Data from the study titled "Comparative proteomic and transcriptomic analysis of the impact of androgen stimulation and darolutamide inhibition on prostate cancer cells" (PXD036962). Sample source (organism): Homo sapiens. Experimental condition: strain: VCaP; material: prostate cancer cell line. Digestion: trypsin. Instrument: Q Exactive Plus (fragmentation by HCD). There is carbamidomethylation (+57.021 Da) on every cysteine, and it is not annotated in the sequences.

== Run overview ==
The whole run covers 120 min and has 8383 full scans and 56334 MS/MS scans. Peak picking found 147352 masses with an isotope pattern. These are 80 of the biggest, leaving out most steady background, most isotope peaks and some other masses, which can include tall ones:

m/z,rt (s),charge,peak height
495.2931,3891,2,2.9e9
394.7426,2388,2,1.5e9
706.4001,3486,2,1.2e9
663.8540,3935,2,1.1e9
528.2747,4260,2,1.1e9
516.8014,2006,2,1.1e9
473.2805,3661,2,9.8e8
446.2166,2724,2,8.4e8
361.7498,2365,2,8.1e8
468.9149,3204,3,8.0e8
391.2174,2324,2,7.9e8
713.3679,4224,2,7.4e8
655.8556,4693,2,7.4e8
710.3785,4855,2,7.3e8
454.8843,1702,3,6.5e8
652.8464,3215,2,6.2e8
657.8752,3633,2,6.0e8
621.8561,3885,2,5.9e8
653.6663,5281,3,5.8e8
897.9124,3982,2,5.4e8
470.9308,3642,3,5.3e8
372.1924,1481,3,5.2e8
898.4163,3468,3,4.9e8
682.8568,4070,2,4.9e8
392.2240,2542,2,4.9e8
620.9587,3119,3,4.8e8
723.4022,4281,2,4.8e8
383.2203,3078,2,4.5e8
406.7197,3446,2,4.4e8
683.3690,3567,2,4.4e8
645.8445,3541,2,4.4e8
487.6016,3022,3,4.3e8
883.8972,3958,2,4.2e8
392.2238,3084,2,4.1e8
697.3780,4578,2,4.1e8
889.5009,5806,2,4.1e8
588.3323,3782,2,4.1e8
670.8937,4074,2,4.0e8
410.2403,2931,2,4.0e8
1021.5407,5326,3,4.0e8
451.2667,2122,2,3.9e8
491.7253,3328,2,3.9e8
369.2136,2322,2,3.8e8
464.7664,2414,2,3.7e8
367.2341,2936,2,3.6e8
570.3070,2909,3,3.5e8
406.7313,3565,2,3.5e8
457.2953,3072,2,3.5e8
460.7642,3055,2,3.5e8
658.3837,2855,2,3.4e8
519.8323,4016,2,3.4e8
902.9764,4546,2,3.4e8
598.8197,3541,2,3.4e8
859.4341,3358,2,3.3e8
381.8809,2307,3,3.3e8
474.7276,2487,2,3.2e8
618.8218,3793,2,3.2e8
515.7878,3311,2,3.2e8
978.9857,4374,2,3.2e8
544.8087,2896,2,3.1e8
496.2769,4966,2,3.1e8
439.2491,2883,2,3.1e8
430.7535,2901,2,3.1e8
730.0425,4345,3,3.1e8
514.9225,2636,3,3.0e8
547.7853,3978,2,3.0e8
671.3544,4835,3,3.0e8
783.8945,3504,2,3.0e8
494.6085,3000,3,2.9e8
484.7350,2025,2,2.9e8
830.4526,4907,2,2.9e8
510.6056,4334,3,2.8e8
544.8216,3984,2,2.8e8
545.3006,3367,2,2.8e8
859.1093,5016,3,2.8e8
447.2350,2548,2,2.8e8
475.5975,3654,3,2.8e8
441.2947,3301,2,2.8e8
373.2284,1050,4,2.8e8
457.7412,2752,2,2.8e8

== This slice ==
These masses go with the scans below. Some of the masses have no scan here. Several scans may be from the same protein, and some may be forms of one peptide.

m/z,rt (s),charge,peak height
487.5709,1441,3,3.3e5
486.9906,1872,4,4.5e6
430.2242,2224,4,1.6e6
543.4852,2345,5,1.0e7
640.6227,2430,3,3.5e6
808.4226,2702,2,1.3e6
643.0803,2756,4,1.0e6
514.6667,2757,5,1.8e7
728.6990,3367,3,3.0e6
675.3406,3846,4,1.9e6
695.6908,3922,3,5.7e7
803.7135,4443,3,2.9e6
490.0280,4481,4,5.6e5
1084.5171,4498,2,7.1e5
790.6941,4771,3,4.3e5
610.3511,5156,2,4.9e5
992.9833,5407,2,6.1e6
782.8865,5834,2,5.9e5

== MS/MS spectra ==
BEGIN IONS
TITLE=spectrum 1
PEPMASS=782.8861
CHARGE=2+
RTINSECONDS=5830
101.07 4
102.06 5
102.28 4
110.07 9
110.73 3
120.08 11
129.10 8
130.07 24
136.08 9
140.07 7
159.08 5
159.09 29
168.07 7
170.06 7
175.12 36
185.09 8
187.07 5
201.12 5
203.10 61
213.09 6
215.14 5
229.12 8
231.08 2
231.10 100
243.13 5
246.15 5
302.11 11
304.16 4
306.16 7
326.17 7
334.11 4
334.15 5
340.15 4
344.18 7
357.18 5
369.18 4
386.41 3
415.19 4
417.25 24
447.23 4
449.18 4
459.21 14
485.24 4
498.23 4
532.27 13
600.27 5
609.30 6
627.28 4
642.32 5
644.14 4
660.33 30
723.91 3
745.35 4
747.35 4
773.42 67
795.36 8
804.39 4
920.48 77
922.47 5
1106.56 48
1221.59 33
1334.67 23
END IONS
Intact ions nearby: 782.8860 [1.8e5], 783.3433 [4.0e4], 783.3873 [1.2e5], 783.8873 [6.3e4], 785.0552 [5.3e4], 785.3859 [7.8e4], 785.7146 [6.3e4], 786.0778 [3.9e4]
Likeliest peptide: TELDWFLQDLER (confidence 0.99)
Protein: E3 ubiquitin-protein ligase TTC3 (TTC3, P53804)
Annotation: 101.07 immonium Q | 102.06 immonium E | 120.08 immonium F | 159.09 immonium W | 175.12 y_1 | 201.12 internal LD-CO | 203.10 a_2 | 213.09 b_2-H2O | 215.14 internal EL-CO | 229.12 internal LD | 231.10 b_2 | 243.13 internal EL | 302.11 internal DW | 304.16 y_2 | 306.16 internal WF-CO | 326.17 b_3-H2O | 334.15 internal WF | 344.18 b_3 | 357.18 internal LQD | 417.25 y_3 | 449.18 internal DWF | 459.21 b_4 | 532.27 y_4 | 627.28 b_5-H2O | 642.32 y_5-H2O | 660.33 y_5 | 773.42 y_6 | 920.48 y_7 | 1106.56 y_8 | 1221.59 y_9 | 1334.67 y_10

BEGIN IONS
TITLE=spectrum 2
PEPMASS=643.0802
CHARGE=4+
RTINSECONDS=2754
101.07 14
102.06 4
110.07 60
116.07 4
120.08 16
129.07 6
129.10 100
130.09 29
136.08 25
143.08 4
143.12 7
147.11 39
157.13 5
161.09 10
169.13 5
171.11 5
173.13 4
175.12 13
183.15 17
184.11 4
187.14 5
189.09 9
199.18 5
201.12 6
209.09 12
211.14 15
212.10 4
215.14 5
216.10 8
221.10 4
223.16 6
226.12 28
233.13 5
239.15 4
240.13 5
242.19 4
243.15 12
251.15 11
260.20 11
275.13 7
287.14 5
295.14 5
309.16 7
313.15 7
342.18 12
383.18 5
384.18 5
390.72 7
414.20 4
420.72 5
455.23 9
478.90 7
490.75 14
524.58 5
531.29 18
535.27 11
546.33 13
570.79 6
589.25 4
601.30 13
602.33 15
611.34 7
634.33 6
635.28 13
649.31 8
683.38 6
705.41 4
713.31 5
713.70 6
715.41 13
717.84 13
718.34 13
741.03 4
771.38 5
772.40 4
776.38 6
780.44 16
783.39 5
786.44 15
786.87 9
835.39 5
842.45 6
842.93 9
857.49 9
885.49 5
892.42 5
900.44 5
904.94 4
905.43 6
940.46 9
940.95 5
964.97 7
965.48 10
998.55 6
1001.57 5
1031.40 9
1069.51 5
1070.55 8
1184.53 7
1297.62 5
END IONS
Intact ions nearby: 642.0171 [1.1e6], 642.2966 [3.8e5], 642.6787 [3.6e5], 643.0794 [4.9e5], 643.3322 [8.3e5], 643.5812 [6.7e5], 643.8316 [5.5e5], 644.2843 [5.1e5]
Likeliest peptide: TSNKPLMIIHHLDECPHSQALK (confidence 0.99)
Protein: Anterior gradient protein 2 homolog (AGR2, O95994)
Annotation: 101.07 immonium Q | 102.06 immonium E | 110.07 immonium H | 129.10 y_1-H2O | 130.09 y_1-NH3 | 147.11 y_1 | 161.09 a_2 | 189.09 b_2 | 242.19 y_2-H2O | 260.20 y_2 | 287.14 internal SQA | 342.18 internal PLM | 390.72 y_7++ | 414.20 b_4-NH3 | 478.90 y_12+++ | 524.58 y_13+++ | 546.33 y_5 | 634.33 internal PHSQAL | 649.31 y_11++ | 683.38 y_6 | 705.41 internal PLMIIH | 713.70 y_18+++ | 717.84 y_12++ | 718.34 y_12++ M+1 | 772.40 b_7 | 780.44 y_7 | 842.93 y_14++ | 857.49 a_8 | 885.49 b_8 | 940.46 y_8 | 964.97 y_16++ | 998.55 b_9 | 1069.51 y_9 | 1184.53 y_10 | 1297.62 y_11

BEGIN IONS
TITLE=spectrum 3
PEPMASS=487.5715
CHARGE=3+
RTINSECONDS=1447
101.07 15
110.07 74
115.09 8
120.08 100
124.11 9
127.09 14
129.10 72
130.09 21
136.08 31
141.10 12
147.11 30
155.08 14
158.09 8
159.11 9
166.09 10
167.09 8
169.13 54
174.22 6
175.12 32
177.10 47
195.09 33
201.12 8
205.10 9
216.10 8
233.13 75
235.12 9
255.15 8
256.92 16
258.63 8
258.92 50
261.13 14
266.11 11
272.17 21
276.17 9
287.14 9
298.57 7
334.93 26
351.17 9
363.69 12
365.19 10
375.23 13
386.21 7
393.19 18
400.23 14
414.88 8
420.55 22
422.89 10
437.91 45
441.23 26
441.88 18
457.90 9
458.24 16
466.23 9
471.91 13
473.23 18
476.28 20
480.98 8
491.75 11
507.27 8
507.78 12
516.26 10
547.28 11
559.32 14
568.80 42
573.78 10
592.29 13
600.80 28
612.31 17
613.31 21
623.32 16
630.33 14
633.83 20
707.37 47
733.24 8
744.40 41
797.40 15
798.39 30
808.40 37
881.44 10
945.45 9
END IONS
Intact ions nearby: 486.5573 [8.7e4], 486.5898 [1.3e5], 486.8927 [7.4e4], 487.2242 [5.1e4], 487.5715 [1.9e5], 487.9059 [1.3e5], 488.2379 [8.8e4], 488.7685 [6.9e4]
Likeliest peptide: M[+15.9949]IGPTHGQM[+15.9949]TVTR (confidence 0.99)
Protein: Tyrosine-protein kinase JAK1 (JAK1, P23458)
Annotation: 101.07 immonium Q | 110.07 immonium H | 158.09 y_1-NH3 | 175.12 y_1 | 233.13 a_2 | 261.13 b_2 | 276.17 y_2 | 375.23 y_3 | 393.19 internal GPTH | 441.23 y_8-CH4SO++ | 473.23 y_8++ | 476.28 y_4 | 516.26 b_5 | 559.32 y_5-CH4SO | 568.80 y_11-CH4SO++ | 592.29 y_11-NH3++ | 600.80 y_11++ | 623.32 y_5 | 744.40 y_7-CH4SO | 808.40 y_7 | 945.45 y_8

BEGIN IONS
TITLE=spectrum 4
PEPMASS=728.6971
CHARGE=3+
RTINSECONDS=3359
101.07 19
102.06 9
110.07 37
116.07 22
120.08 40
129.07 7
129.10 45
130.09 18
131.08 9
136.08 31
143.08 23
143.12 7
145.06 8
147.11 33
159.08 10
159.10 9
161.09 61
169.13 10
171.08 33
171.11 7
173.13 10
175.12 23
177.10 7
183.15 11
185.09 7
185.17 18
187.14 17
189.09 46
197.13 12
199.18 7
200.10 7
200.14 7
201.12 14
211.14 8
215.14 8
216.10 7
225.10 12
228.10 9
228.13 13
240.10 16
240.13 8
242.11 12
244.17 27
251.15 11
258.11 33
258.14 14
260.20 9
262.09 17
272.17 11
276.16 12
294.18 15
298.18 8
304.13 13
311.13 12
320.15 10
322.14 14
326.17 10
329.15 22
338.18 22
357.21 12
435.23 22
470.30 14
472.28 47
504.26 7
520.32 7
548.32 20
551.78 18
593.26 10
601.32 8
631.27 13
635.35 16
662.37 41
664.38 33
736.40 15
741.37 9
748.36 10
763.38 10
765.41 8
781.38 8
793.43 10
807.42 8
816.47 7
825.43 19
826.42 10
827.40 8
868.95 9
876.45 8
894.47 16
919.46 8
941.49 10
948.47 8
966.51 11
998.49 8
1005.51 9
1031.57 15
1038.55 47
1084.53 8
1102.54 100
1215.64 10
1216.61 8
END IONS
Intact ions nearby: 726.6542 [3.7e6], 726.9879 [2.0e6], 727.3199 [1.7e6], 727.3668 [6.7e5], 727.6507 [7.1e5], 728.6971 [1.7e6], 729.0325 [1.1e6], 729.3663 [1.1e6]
Likeliest peptide: TSSATSPISHLPGSLM[+15.9949]EPVEK (confidence 0.99)
Protein: FAST kinase domain-containing protein 4 (TBRG4, Q969Z0)
Annotation: 102.06 immonium E | 110.07 immonium H | 129.10 y_1-H2O | 130.09 y_1-NH3 | 147.11 y_1 | 161.09 a_2 | 171.08 b_2-H2O | 189.09 b_2 | 242.11 internal PGS | 258.11 b_3-H2O | 258.14 y_2-H2O | 276.16 y_2 | 298.18 internal SPI | 326.17 internal EPV | 329.15 b_4-H2O | 338.18 internal ISH | 357.21 y_3-H2O | 472.28 y_4 | 548.32 internal PISHL | 551.78 y_10++ | 601.32 y_5 | 748.36 y_6 | 793.43 y_15-CH4SO++ | 825.43 y_15++ | 868.95 y_16++ | 941.49 y_9-CH4SO | 948.47 y_8 | 1038.55 y_10-CH4SO | 1084.53 y_10-H2O | 1102.54 y_10 | 1215.64 y_11

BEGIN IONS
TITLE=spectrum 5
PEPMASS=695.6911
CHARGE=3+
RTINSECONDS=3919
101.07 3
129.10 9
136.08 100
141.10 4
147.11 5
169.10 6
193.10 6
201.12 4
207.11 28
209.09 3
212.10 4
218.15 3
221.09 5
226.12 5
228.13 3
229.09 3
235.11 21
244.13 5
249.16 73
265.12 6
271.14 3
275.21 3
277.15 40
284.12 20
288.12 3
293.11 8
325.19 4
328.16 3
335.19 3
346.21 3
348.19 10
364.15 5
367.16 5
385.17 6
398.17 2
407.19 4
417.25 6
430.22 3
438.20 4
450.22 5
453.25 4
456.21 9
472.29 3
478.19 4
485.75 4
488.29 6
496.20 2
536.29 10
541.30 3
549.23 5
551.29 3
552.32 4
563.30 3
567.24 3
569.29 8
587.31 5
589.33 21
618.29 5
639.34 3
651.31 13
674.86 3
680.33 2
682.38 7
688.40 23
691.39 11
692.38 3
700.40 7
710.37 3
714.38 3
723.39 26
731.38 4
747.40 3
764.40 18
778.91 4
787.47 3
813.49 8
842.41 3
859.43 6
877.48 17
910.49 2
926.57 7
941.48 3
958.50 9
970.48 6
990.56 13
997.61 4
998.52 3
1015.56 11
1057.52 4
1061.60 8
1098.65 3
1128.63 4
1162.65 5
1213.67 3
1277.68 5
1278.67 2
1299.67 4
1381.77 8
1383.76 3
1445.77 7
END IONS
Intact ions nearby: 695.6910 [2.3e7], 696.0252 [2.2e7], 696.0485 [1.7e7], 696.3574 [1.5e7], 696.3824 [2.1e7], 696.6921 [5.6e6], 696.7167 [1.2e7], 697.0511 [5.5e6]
Likeliest peptide: LYAYEPADTALLLDNM[+15.9949]KK (confidence 0.99)
Protein: Anterior gradient protein 2 homolog (AGR2, O95994)
Annotation: 129.10 y_1-H2O | 136.08 immonium Y | 141.10 internal PA-CO | 147.11 y_1 | 169.10 internal PA | 207.11 internal YA-CO | 235.11 internal YA | 249.16 a_2 | 265.12 internal YE-CO | 275.21 y_2 | 277.15 b_2 | 284.12 internal PAD | 288.12 internal ADT | 293.11 internal YE | 348.19 b_3 | 364.15 internal AYE | 385.17 internal PADT | 398.17 internal YAY | 456.21 internal PADTA | 472.29 y_4-CH4SO | 536.29 y_4 | 569.29 internal PADTAL | 587.31 y_5-CH4SO | 639.34 y_11++ | 651.31 y_5 | 674.86 y_12++ | 691.39 y_13-CH4SO++ | 700.40 y_6-CH4SO | 714.38 y_13-H2O++ | 723.39 y_13++ | 764.40 y_6 | 778.91 y_14-H2O++ | 813.49 y_7-CH4SO | 877.48 y_7 | 926.57 y_8-CH4SO | 990.56 y_8 | 997.61 y_9-CH4SO | 1061.60 y_9 | 1098.65 y_10-CH4SO | 1162.65 y_10 | 1277.68 y_11 | 1381.77 y_13-CH4SO | 1445.77 y_13
Probably mixed in: DKYPNLQVIGGNVVTAAQAK, charge 3, m/z 696.05; its peaks: 218.15 y_2 | 244.13 b_2 | 346.21 y_3 | 407.19 b_3 | 417.25 y_4 | 488.29 y_5 | 589.33 y_6 | 618.29 b_5 | 688.40 y_7 | 731.38 b_6 | 859.43 b_7 | 958.50 b_8 | 1015.56 y_11 | 1299.67 b_12

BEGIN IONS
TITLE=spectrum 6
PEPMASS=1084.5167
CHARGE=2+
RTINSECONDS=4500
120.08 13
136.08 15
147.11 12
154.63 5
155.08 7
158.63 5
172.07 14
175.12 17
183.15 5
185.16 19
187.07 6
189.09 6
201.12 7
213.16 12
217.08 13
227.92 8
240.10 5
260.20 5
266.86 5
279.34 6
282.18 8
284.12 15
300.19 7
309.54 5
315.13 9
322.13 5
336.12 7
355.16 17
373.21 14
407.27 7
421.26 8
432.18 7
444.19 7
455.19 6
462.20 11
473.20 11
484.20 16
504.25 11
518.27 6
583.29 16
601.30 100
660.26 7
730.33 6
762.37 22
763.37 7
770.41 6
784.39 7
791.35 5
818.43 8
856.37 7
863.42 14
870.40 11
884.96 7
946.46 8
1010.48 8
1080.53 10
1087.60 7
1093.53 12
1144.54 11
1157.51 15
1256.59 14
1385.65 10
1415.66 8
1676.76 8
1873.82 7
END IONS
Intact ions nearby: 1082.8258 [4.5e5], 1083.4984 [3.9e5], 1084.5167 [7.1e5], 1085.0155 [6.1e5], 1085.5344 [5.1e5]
Likeliest peptide: VISEPGEAEVFM[+15.9949]TPEDFVR (confidence 0.99)
Protein: Calcium uptake protein 1, mitochondrial (MICU1, Q9BPX6)
Annotation: 120.08 immonium F | 175.12 y_1 | 185.16 a_2 | 213.16 b_2 | 282.18 b_3-H2O | 284.12 internal EPG | 300.19 b_3 | 355.16 internal PGEA | 421.26 y_3 | 484.20 internal PGEAE | 518.27 y_4-H2O | 762.37 y_6 | 863.42 y_7 | 870.40 y_15++ | 946.46 y_8-CH4SO | 1010.48 y_8 | 1157.51 y_9 | 1256.59 y_10 | 1385.65 y_11

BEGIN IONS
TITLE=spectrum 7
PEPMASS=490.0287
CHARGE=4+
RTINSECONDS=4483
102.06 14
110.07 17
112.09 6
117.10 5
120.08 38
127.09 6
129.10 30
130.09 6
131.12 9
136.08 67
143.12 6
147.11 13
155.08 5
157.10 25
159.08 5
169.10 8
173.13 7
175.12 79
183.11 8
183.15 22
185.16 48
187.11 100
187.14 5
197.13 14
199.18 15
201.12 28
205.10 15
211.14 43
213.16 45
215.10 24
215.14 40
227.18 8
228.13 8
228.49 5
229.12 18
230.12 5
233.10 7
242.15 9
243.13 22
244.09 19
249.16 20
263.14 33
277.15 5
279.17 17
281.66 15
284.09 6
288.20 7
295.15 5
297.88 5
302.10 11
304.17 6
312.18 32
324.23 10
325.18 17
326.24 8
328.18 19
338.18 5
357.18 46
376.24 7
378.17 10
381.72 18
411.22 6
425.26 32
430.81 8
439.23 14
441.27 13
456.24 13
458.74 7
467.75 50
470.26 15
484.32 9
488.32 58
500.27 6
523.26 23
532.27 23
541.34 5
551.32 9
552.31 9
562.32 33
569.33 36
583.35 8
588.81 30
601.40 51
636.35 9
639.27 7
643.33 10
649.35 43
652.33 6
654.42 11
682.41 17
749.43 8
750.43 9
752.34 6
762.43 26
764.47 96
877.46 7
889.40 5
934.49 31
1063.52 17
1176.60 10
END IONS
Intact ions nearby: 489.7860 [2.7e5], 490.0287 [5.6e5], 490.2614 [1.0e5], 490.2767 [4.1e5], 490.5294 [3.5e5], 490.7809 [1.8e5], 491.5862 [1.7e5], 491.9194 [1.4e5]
Likeliest peptide: VLIQDLVLEGDLSHIHR (confidence 0.99)
Protein: Protection of telomeres protein 1 (POT1, Q9NUX5)
Annotation: 102.06 immonium E | 110.07 immonium H | 112.09 immonium R-NH3 | 173.13 internal LS-CO | 175.12 y_1 | 183.11 internal LS-H2O | 185.16 a_2 | 199.18 internal LI-CO | 201.12 internal LS | 213.16 b_2 | 215.14 internal LE-CO | 227.18 internal LI | 229.12 internal DL | 242.15 internal IQ | 243.13 internal LE | 244.09 internal QD | 281.66 y_4++ | 284.09 internal EGD-H2O | 295.15 y_2-NH3 | 302.10 internal EGD | 312.18 y_2 | 325.18 y_5++ | 326.24 b_3 | 328.18 internal DLV | 338.18 internal LSH | 357.18 internal IQD | 381.72 y_6++ | 425.26 y_3 | 441.27 internal DLVL | 456.24 internal QDLV | 458.74 y_8-H2O++ | 467.75 y_8++ | 470.26 internal LIQD | 523.26 y_9-H2O++ | 532.27 y_9++ | 541.34 a_5 | 551.32 b_5-H2O | 552.31 b_5-NH3 | 562.32 y_4 | 569.33 b_5 | 588.81 y_10++ | 649.35 y_5 | 682.41 b_6 | 762.43 y_6 | 877.46 y_7 | 934.49 y_8 | 1063.52 y_9 | 1176.60 y_10

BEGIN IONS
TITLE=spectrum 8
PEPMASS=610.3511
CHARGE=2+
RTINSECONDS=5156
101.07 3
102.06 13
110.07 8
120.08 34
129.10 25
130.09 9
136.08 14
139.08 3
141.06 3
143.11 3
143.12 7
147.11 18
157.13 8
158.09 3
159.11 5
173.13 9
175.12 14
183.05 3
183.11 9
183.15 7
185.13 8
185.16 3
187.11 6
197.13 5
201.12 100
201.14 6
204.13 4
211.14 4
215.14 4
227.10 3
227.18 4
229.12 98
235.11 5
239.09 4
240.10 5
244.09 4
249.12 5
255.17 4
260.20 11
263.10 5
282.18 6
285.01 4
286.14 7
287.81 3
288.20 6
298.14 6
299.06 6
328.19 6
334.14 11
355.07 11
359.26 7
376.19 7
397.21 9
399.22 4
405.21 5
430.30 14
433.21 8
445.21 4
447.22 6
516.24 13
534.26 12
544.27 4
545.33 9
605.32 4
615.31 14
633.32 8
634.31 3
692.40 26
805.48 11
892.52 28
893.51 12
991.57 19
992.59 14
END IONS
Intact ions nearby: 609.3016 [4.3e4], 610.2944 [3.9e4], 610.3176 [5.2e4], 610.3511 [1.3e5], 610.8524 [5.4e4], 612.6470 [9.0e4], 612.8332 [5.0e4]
Likeliest peptide: VEVSIFDAVLK (confidence 0.99)
Protein: Intermembrane lipid transfer protein VPS13B (VPS13B, Q7Z7G8)
Annotation: 102.06 immonium E | 120.08 immonium F | 129.10 y_1-H2O | 130.09 y_1-NH3 | 147.11 y_1 | 159.11 internal VS-CO | 187.11 internal VS | 201.12 a_2 | 229.12 b_2 | 260.20 y_2 | 263.10 internal FD | 286.14 internal DAV | 328.19 b_3 | 334.14 internal FDA | 359.26 y_3 | 376.19 internal IFD | 397.21 b_4-H2O | 399.22 internal DAVL | 430.30 y_4 | 433.21 internal FDAV | 447.22 internal IFDA | 545.33 y_5 | 692.40 y_6 | 805.48 y_7 | 892.52 y_8 | 991.57 y_9

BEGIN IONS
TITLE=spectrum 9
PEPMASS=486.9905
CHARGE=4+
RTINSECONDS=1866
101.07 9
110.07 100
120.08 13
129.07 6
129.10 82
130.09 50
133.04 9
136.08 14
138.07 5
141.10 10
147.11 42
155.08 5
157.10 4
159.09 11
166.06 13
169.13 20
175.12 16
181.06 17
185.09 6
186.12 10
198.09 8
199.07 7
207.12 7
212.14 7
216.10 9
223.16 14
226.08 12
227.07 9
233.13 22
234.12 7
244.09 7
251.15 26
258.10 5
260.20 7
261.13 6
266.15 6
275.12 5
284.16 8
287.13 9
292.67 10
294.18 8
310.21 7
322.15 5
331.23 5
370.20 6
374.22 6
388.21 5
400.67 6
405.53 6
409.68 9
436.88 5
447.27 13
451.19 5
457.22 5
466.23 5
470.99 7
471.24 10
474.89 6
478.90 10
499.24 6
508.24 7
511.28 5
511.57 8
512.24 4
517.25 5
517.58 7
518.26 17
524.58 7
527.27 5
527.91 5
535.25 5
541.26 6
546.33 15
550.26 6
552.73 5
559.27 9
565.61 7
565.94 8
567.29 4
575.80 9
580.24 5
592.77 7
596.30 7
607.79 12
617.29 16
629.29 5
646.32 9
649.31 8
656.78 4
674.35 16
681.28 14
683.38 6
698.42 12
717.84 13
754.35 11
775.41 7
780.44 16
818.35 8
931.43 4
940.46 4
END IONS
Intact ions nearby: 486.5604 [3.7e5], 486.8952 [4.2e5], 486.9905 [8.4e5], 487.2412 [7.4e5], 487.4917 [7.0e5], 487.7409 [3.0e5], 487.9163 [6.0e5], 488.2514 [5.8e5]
Against scan 2, the neutral mass is about 624.36 Da lighter. The peaks in common include that scan's y_5, y_6, y_7, y_8, y_11++, y_12++, y_12+++ and y_13+++. Moved by the same mass: scan 2's b_8 to 261.13 (b_2 here).
Likeliest peptide: M[+15.9949]IIHHLDECPHSQALK (confidence 0.99)
Protein: Anterior gradient protein 2 homolog (AGR2, O95994)
Annotation: 101.07 immonium Q | 110.07 immonium H | 129.10 y_1-H2O | 130.09 y_1-NH3 | 133.04 immonium C(cam) | 147.11 y_1 | 233.13 a_2 | 260.20 y_2 | 261.13 b_2 | 287.13 internal SQA | 310.21 b_3-CH4SO | 322.15 internal PHS | 331.23 y_3 | 374.22 b_3 | 388.21 internal IHH | 447.27 b_4-CH4SO | 470.99 precursor-CH4SO++++ | 471.24 precursor-CH4SO++++ M+1 | 478.90 y_12+++ | 524.58 y_13+++ | 535.25 y_9++ | 546.33 y_5 | 592.77 y_10++ | 649.31 y_11++ | 683.38 y_6 | 717.84 y_12++ | 780.44 y_7 | 940.46 y_8

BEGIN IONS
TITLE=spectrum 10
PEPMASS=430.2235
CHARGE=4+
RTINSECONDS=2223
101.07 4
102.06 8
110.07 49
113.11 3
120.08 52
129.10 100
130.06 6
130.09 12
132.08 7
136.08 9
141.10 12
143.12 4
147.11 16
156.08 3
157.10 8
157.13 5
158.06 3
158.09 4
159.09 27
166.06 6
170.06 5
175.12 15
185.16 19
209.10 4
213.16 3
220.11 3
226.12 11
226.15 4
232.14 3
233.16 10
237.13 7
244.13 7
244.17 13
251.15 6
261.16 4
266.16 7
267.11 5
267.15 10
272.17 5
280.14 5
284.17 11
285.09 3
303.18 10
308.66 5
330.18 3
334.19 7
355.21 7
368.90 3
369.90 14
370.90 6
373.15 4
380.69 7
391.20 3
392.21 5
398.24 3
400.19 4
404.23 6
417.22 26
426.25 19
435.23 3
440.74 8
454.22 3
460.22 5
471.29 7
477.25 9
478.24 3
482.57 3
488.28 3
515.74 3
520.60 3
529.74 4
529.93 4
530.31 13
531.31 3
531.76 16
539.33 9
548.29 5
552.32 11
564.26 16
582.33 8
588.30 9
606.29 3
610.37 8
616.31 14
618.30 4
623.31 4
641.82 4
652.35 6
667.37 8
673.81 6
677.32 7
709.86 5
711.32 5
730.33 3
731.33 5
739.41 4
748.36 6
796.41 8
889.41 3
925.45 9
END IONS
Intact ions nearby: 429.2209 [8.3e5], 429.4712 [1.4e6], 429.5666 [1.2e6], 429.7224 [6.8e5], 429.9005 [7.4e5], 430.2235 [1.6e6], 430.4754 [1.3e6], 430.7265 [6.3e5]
Likeliest peptide: IWDKLHEEHINAGR (confidence 0.99)
Protein: Syntaxin-17 (STX17, P56962)
Annotation: 102.06 immonium E | 110.07 immonium H | 158.09 y_1-NH3 | 159.09 immonium W | 175.12 y_1 | 232.14 y_2 | 272.17 a_2 | 303.18 y_3 | 334.19 y_6++ | 400.19 y_4-NH3 | 417.22 y_4 | 435.23 y_11+++ | 454.22 y_8-H2O++ | 531.76 y_9++ | 588.30 y_10++ | 652.35 y_11++ | 667.37 y_6 | 709.86 y_12++ | 796.41 y_7 | 925.45 y_8
Probably mixed in: KSNFAEALAAHK, charge 3, m/z 429.57; its peaks: 147.11 y_1 | 284.17 y_2 | 330.18 b_3 | 355.21 y_3 | 426.25 y_4 | 477.25 b_4 | 539.33 y_5 | 610.37 y_6 | 677.32 b_6 | 739.41 y_7 | 748.36 b_7

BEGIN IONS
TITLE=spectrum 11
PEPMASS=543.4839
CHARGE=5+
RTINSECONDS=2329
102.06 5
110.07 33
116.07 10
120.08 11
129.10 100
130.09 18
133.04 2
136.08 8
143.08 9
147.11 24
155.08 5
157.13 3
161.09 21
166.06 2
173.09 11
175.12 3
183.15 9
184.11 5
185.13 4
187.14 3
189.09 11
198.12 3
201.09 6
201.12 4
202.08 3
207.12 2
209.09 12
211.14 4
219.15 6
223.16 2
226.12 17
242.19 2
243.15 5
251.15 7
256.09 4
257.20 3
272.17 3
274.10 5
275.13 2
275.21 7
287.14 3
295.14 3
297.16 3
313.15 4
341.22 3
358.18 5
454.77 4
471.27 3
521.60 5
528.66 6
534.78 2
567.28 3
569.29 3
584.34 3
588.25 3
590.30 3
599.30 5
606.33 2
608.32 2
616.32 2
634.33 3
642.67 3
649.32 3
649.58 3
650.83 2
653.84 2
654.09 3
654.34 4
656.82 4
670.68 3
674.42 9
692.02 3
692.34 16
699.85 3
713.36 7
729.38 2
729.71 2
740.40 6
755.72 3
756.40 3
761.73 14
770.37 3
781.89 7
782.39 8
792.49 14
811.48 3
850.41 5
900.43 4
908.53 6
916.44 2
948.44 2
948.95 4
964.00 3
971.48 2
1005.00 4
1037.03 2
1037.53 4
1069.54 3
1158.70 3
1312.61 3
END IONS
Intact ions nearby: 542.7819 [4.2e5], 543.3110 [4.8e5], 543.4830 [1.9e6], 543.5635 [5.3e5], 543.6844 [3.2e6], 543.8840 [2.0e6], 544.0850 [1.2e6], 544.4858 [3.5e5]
Compared with scan 2, this peptide measures about 144.09 Da heavier. Recurring here: scan 2's b_2 and y_1. Shifted by that mass, divided by the ion's charge: scan 2's y_16++ to 1037.03 (y_17++ here), y_18+++ to 761.73 (y_19+++ here).
Likeliest peptide: TSNKPLM[+15.9949]IIHHLDECPHSQALKK (confidence 0.99)
Protein: Anterior gradient protein 2 homolog (AGR2, O95994)
Annotation: 102.06 immonium E | 110.07 immonium H | 129.10 y_1-H2O | 130.09 y_1-NH3 | 133.04 immonium C(cam) | 147.11 y_1 | 161.09 a_2 | 189.09 b_2 | 257.20 y_2-H2O | 275.21 y_2 | 287.14 internal SQA | 358.18 internal PLM[+15.9949] | 454.77 y_8++ | 471.27 internal PLM[+15.9949]I | 521.60 y_13+++ | 534.78 y_9++ | 567.28 y_14+++ | 590.30 y_10-H2O++ | 599.30 y_10++ | 634.33 internal PHSQAL | 642.67 y_16+++ | 656.82 y_11++ | 674.42 y_6 | 713.36 y_12++ | 729.38 y_18+++ | 761.73 y_19+++ | 781.89 y_13++ | 782.39 y_13++ M+1 | 811.48 y_7 | 850.41 y_14++ | 908.53 y_8 | 1037.03 y_17++ | 1037.53 y_17++ M+1

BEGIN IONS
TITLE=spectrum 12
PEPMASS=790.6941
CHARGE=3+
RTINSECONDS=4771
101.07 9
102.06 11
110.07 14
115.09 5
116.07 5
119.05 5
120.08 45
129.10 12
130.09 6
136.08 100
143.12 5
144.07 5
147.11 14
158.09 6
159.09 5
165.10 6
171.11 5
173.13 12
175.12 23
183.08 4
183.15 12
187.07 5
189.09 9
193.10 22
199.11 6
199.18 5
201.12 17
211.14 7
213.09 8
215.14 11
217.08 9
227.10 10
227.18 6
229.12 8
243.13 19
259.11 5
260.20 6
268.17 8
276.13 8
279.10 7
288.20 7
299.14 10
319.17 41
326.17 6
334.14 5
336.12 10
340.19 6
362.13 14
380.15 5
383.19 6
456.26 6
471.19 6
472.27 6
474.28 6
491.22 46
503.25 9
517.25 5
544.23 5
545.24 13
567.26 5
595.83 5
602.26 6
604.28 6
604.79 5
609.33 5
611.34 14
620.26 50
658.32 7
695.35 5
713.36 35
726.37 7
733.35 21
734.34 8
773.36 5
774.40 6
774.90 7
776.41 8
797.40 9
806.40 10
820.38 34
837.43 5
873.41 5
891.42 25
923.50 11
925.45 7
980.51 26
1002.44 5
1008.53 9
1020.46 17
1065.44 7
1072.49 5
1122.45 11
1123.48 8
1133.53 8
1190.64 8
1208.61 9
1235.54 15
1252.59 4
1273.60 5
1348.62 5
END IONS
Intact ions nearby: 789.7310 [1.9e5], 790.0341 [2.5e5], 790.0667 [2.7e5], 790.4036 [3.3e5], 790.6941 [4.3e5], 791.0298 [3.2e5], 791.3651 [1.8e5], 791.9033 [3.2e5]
Likeliest peptide: DTYYDTPELSLM[+15.9949]QADHWLR (confidence 0.99)
Protein: Thiamine-triphosphatase (THTPA, Q9BU02)
Annotation: 101.07 immonium Q | 102.06 immonium E | 110.07 immonium H | 136.08 immonium Y | 158.09 y_1-NH3 | 159.09 immonium W | 175.12 y_1 | 189.09 a_2 | 217.08 b_2 | 288.20 y_2 | 340.19 internal PEL | 362.13 b_3-H2O | 380.15 b_3 | 474.28 y_3 | 611.34 y_4 | 726.37 y_5 | 774.40 y_13-CH4SO++ | 797.40 y_6 | 806.40 y_13++ | 1072.49 y_8 | 1208.61 y_10-CH4SO

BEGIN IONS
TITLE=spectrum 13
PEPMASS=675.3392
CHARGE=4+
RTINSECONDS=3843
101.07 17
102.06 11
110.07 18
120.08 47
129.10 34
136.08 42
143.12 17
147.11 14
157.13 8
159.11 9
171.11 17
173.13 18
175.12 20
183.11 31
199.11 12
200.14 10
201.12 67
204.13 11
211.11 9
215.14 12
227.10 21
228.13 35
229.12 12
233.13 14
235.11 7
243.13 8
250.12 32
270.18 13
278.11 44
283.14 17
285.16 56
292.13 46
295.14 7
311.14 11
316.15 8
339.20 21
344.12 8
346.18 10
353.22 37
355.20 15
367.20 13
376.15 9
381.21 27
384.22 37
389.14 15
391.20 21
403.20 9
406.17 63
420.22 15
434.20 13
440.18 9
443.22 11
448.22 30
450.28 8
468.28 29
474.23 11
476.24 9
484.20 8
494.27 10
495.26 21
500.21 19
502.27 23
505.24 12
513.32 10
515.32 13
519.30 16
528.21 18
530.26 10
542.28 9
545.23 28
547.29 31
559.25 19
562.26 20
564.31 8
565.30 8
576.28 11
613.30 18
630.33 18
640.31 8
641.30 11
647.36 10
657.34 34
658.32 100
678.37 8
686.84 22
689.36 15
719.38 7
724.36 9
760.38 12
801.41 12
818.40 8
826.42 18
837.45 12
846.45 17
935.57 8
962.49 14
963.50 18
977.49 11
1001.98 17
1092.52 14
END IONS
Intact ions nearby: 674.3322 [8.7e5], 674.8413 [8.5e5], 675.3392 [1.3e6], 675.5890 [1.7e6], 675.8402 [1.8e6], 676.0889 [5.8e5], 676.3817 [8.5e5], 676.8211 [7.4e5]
Likeliest peptide: EVPEKLPEAADFGTTSSLHFVHMR (confidence 0.90)
Protein: G-rich sequence factor 1 (GRSF1, Q12849)
Annotation: 102.06 a_1 | 110.07 immonium H | 120.08 immonium F | 175.12 y_1 | 201.12 a_2 | 211.11 b_2-H2O | 229.12 b_2 | 355.20 internal PEK | 443.22 y_3 | 468.28 internal PEKL | 484.20 internal PEAAD | 542.28 y_4 | 565.30 b_5-H2O | 658.32 y_11++ | 686.84 y_12++ | 689.36 y_5 | 760.38 y_13++ | 826.42 y_6 | 1001.98 y_18++

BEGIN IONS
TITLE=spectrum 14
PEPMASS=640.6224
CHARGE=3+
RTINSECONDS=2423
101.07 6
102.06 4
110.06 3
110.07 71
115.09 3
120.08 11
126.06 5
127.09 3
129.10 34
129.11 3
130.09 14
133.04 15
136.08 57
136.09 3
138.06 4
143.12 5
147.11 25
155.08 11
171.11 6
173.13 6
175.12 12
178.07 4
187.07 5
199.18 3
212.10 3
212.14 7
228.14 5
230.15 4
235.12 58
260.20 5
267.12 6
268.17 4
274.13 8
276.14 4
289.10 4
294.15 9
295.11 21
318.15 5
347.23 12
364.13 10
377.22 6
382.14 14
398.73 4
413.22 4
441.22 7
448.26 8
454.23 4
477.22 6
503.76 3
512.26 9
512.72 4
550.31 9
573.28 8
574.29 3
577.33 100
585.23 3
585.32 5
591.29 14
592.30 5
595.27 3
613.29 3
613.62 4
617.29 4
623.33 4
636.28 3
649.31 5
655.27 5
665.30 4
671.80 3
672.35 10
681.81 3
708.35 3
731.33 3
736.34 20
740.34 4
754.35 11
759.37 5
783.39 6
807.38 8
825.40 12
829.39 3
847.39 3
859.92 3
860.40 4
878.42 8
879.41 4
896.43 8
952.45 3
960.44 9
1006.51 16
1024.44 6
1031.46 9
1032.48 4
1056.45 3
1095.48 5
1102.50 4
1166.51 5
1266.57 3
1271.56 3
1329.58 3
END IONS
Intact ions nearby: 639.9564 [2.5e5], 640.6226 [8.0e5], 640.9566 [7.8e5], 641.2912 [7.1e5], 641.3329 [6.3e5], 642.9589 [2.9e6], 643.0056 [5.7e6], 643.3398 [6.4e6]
Likeliest peptide: HPGLGEYAACQSHAFM[+15.9949]K (confidence 0.99)
Protein: Transmembrane protein 141 (TMEM141, Q96I45)
Annotation: 101.07 immonium Q | 102.06 immonium E | 110.07 immonium H | 120.08 immonium F | 127.09 internal PG-CO | 129.10 y_1-H2O | 130.09 y_1-NH3 | 133.04 immonium C(cam) | 136.08 immonium Y | 143.12 internal GL-CO | 147.11 y_1 | 155.08 internal PG | 171.11 internal GL | 187.07 internal GE | 228.14 internal GLG | 230.15 y_2-CH4SO | 235.12 b_2 | 267.12 internal FM[+15.9949]-CO | 268.17 internal PGL | 274.13 b_3-H2O | 276.14 y_2-H2O | 289.10 internal CQ | 294.15 y_2 | 295.11 internal FM[+15.9949] | 441.22 y_3 | 448.26 y_4-CH4SO | 454.23 internal PGLGE | 512.26 y_4 | 512.72 y_8++ | 573.28 b_6-H2O | 585.32 y_5-CH4SO | 591.29 b_6 | 617.29 internal PGLGEY | 636.28 b_12++ | 649.31 y_5 | 665.30 y_11++ | 672.35 y_6-CH4SO | 731.33 b_14-H2O++ | 736.34 y_6 | 740.34 b_14++ | 754.35 b_7 | 807.38 b_8-H2O | 825.40 b_8 | 847.39 y_7-NH3 | 878.42 b_9-H2O | 896.43 b_9 | 960.44 precursor++ | 1024.44 y_8 | 1056.45 b_10 | 1095.48 y_9 | 1166.51 y_10 | 1271.56 b_12 | 1329.58 y_11

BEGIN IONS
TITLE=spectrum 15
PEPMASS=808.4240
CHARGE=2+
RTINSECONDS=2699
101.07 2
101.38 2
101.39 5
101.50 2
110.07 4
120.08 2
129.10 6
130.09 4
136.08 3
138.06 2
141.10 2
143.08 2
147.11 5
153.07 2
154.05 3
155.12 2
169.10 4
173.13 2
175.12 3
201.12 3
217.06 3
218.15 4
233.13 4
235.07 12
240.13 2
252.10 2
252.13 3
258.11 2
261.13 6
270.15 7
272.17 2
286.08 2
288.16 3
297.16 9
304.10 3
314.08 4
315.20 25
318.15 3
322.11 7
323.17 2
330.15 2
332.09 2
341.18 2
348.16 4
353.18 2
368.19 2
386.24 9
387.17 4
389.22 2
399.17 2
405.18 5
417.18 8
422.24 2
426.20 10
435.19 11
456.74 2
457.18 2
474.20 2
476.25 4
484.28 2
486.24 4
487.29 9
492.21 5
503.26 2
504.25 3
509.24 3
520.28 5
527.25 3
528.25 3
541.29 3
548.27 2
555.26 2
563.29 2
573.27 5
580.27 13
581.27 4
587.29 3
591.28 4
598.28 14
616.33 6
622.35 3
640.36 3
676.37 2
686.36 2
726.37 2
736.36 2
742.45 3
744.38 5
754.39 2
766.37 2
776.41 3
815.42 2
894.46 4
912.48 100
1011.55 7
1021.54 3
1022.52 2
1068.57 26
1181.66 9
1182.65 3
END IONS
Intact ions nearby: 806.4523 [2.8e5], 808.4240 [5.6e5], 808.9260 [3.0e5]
Likeliest peptide: LSSM[+15.9949]LGVPAQETAPAK (confidence 0.99)
Protein: Thiamine-triphosphatase (THTPA, Q9BU02)
Annotation: 101.07 immonium Q | 129.10 y_1-H2O | 130.09 y_1-NH3 | 141.10 internal PA-CO | 147.11 y_1 | 169.10 internal PA | 173.13 a_2 | 201.12 b_2 | 217.06 internal SM[+15.9949]-H2O | 218.15 y_2 | 233.13 internal M[+15.9949]L-CO | 235.07 internal SM[+15.9949] | 240.13 internal APA | 258.11 internal QE | 261.13 internal M[+15.9949]L | 270.15 b_3-H2O | 288.16 b_3 | 297.16 internal PAQ | 304.10 internal SSM[+15.9949]-H2O | 315.20 y_3 | 318.15 internal M[+15.9949]LG | 322.11 internal SSM[+15.9949] | 330.15 internal SM[+15.9949]L-H2O | 341.18 internal TAPA | 348.16 internal SM[+15.9949]L | 386.24 y_4 | 405.18 internal SM[+15.9949]LG | 417.18 b_4-H2O | 426.20 internal PAQE | 435.19 b_4 | 456.74 y_9++ | 484.28 b_5-CH4SO | 487.29 y_5 | 520.28 a_5 | 548.27 b_5 | 587.29 b_6-H2O | 598.28 internal PAQETA | 616.33 y_6 | 686.36 b_7-H2O | 726.37 y_7-H2O | 744.38 y_7 | 815.42 y_8 | 894.46 y_9-H2O | 912.48 y_9 | 1011.55 y_10 | 1068.57 y_11 | 1181.66 y_12

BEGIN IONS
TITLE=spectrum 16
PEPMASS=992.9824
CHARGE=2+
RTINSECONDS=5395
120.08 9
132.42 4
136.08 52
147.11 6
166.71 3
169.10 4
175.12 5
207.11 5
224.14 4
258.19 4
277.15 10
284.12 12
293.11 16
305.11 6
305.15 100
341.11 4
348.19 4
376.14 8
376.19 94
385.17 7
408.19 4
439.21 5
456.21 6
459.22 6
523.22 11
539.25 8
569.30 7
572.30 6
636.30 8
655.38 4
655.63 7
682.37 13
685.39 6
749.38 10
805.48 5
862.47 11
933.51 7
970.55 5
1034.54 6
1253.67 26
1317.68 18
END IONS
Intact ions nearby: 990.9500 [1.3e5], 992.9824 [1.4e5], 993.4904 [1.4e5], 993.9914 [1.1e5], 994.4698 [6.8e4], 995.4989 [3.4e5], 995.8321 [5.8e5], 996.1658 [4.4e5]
Likeliest peptide: [+27.9949]-LYAYEPADTALLLDNM[+15.9949]K (confidence 0.90)
Protein: Anterior gradient protein 2 homolog (AGR2, O95994)
Annotation: 136.08 immonium Y | 147.11 y_1 | 169.10 internal PA | 277.15 a_2 | 284.12 internal PAD | 293.11 internal YE | 305.15 b_2 | 348.19 a_3 | 376.19 b_3 | 385.17 internal PADT | 408.19 y_3 | 456.21 internal PADTA | 459.22 y_4-CH4SO | 523.22 y_4 | 539.25 b_4 | 572.30 y_5-CH4SO | 636.30 y_5 | 685.39 y_6-CH4SO | 749.38 y_6 | 862.47 y_7 | 933.51 y_8 | 1253.67 y_12-CH4SO | 1317.68 y_12

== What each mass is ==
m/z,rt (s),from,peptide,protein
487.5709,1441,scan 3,M[+15.9949]IGPTHGQM[+15.9949]TVTR,JAK1
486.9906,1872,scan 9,M[+15.9949]IIHHLDECPHSQALK,AGR2
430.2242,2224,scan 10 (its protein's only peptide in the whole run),IWDKLHEEHINAGR,STX17 (rests on one peptide)
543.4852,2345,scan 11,TSNKPLM[+15.9949]IIHHLDECPHSQALKK,AGR2
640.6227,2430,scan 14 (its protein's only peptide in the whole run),HPGLGEYAACQSHAFM[+15.9949]K,TMEM141 (rests on one peptide)
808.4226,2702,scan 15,LSSM[+15.9949]LGVPAQETAPAK,THTPA
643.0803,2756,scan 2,TSNKPLMIIHHLDECPHSQALK,AGR2
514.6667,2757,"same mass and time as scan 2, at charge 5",TSNKPLMIIHHLDECPHSQALK,AGR2
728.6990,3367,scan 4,TSSATSPISHLPGSLM[+15.9949]EPVEK,TBRG4
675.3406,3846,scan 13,EVPEKLPEAADFGTTSSLHFVHMR,GRSF1
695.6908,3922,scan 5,LYAYEPADTALLLDNM[+15.9949]KK,AGR2
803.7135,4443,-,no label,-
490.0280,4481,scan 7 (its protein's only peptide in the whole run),VLIQDLVLEGDLSHIHR,POT1 (rests on one peptide)
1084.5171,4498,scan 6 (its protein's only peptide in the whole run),VISEPGEAEVFM[+15.9949]TPEDFVR,MICU1 (rests on one peptide)
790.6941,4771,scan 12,DTYYDTPELSLM[+15.9949]QADHWLR,THTPA
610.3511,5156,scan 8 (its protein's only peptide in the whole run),VEVSIFDAVLK,VPS13B (rests on one peptide)
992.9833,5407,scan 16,[+27.9949]-LYAYEPADTALLLDNM[+15.9949]K,AGR2
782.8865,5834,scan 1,TELDWFLQDLER,TTC3

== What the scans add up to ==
- Scans 2, 5, 9, 11 and 16: 5 peptides of Anterior gradient protein 2 homolog (AGR2, O95994). These scans cover residues 67-89 and 149-166 of its 175 residues.
- Scans 12 and 15: 2 peptides of Thiamine-triphosphatase (THTPA, Q9BU02). These scans cover residues 37-55 and 178-193 of its 230 residues.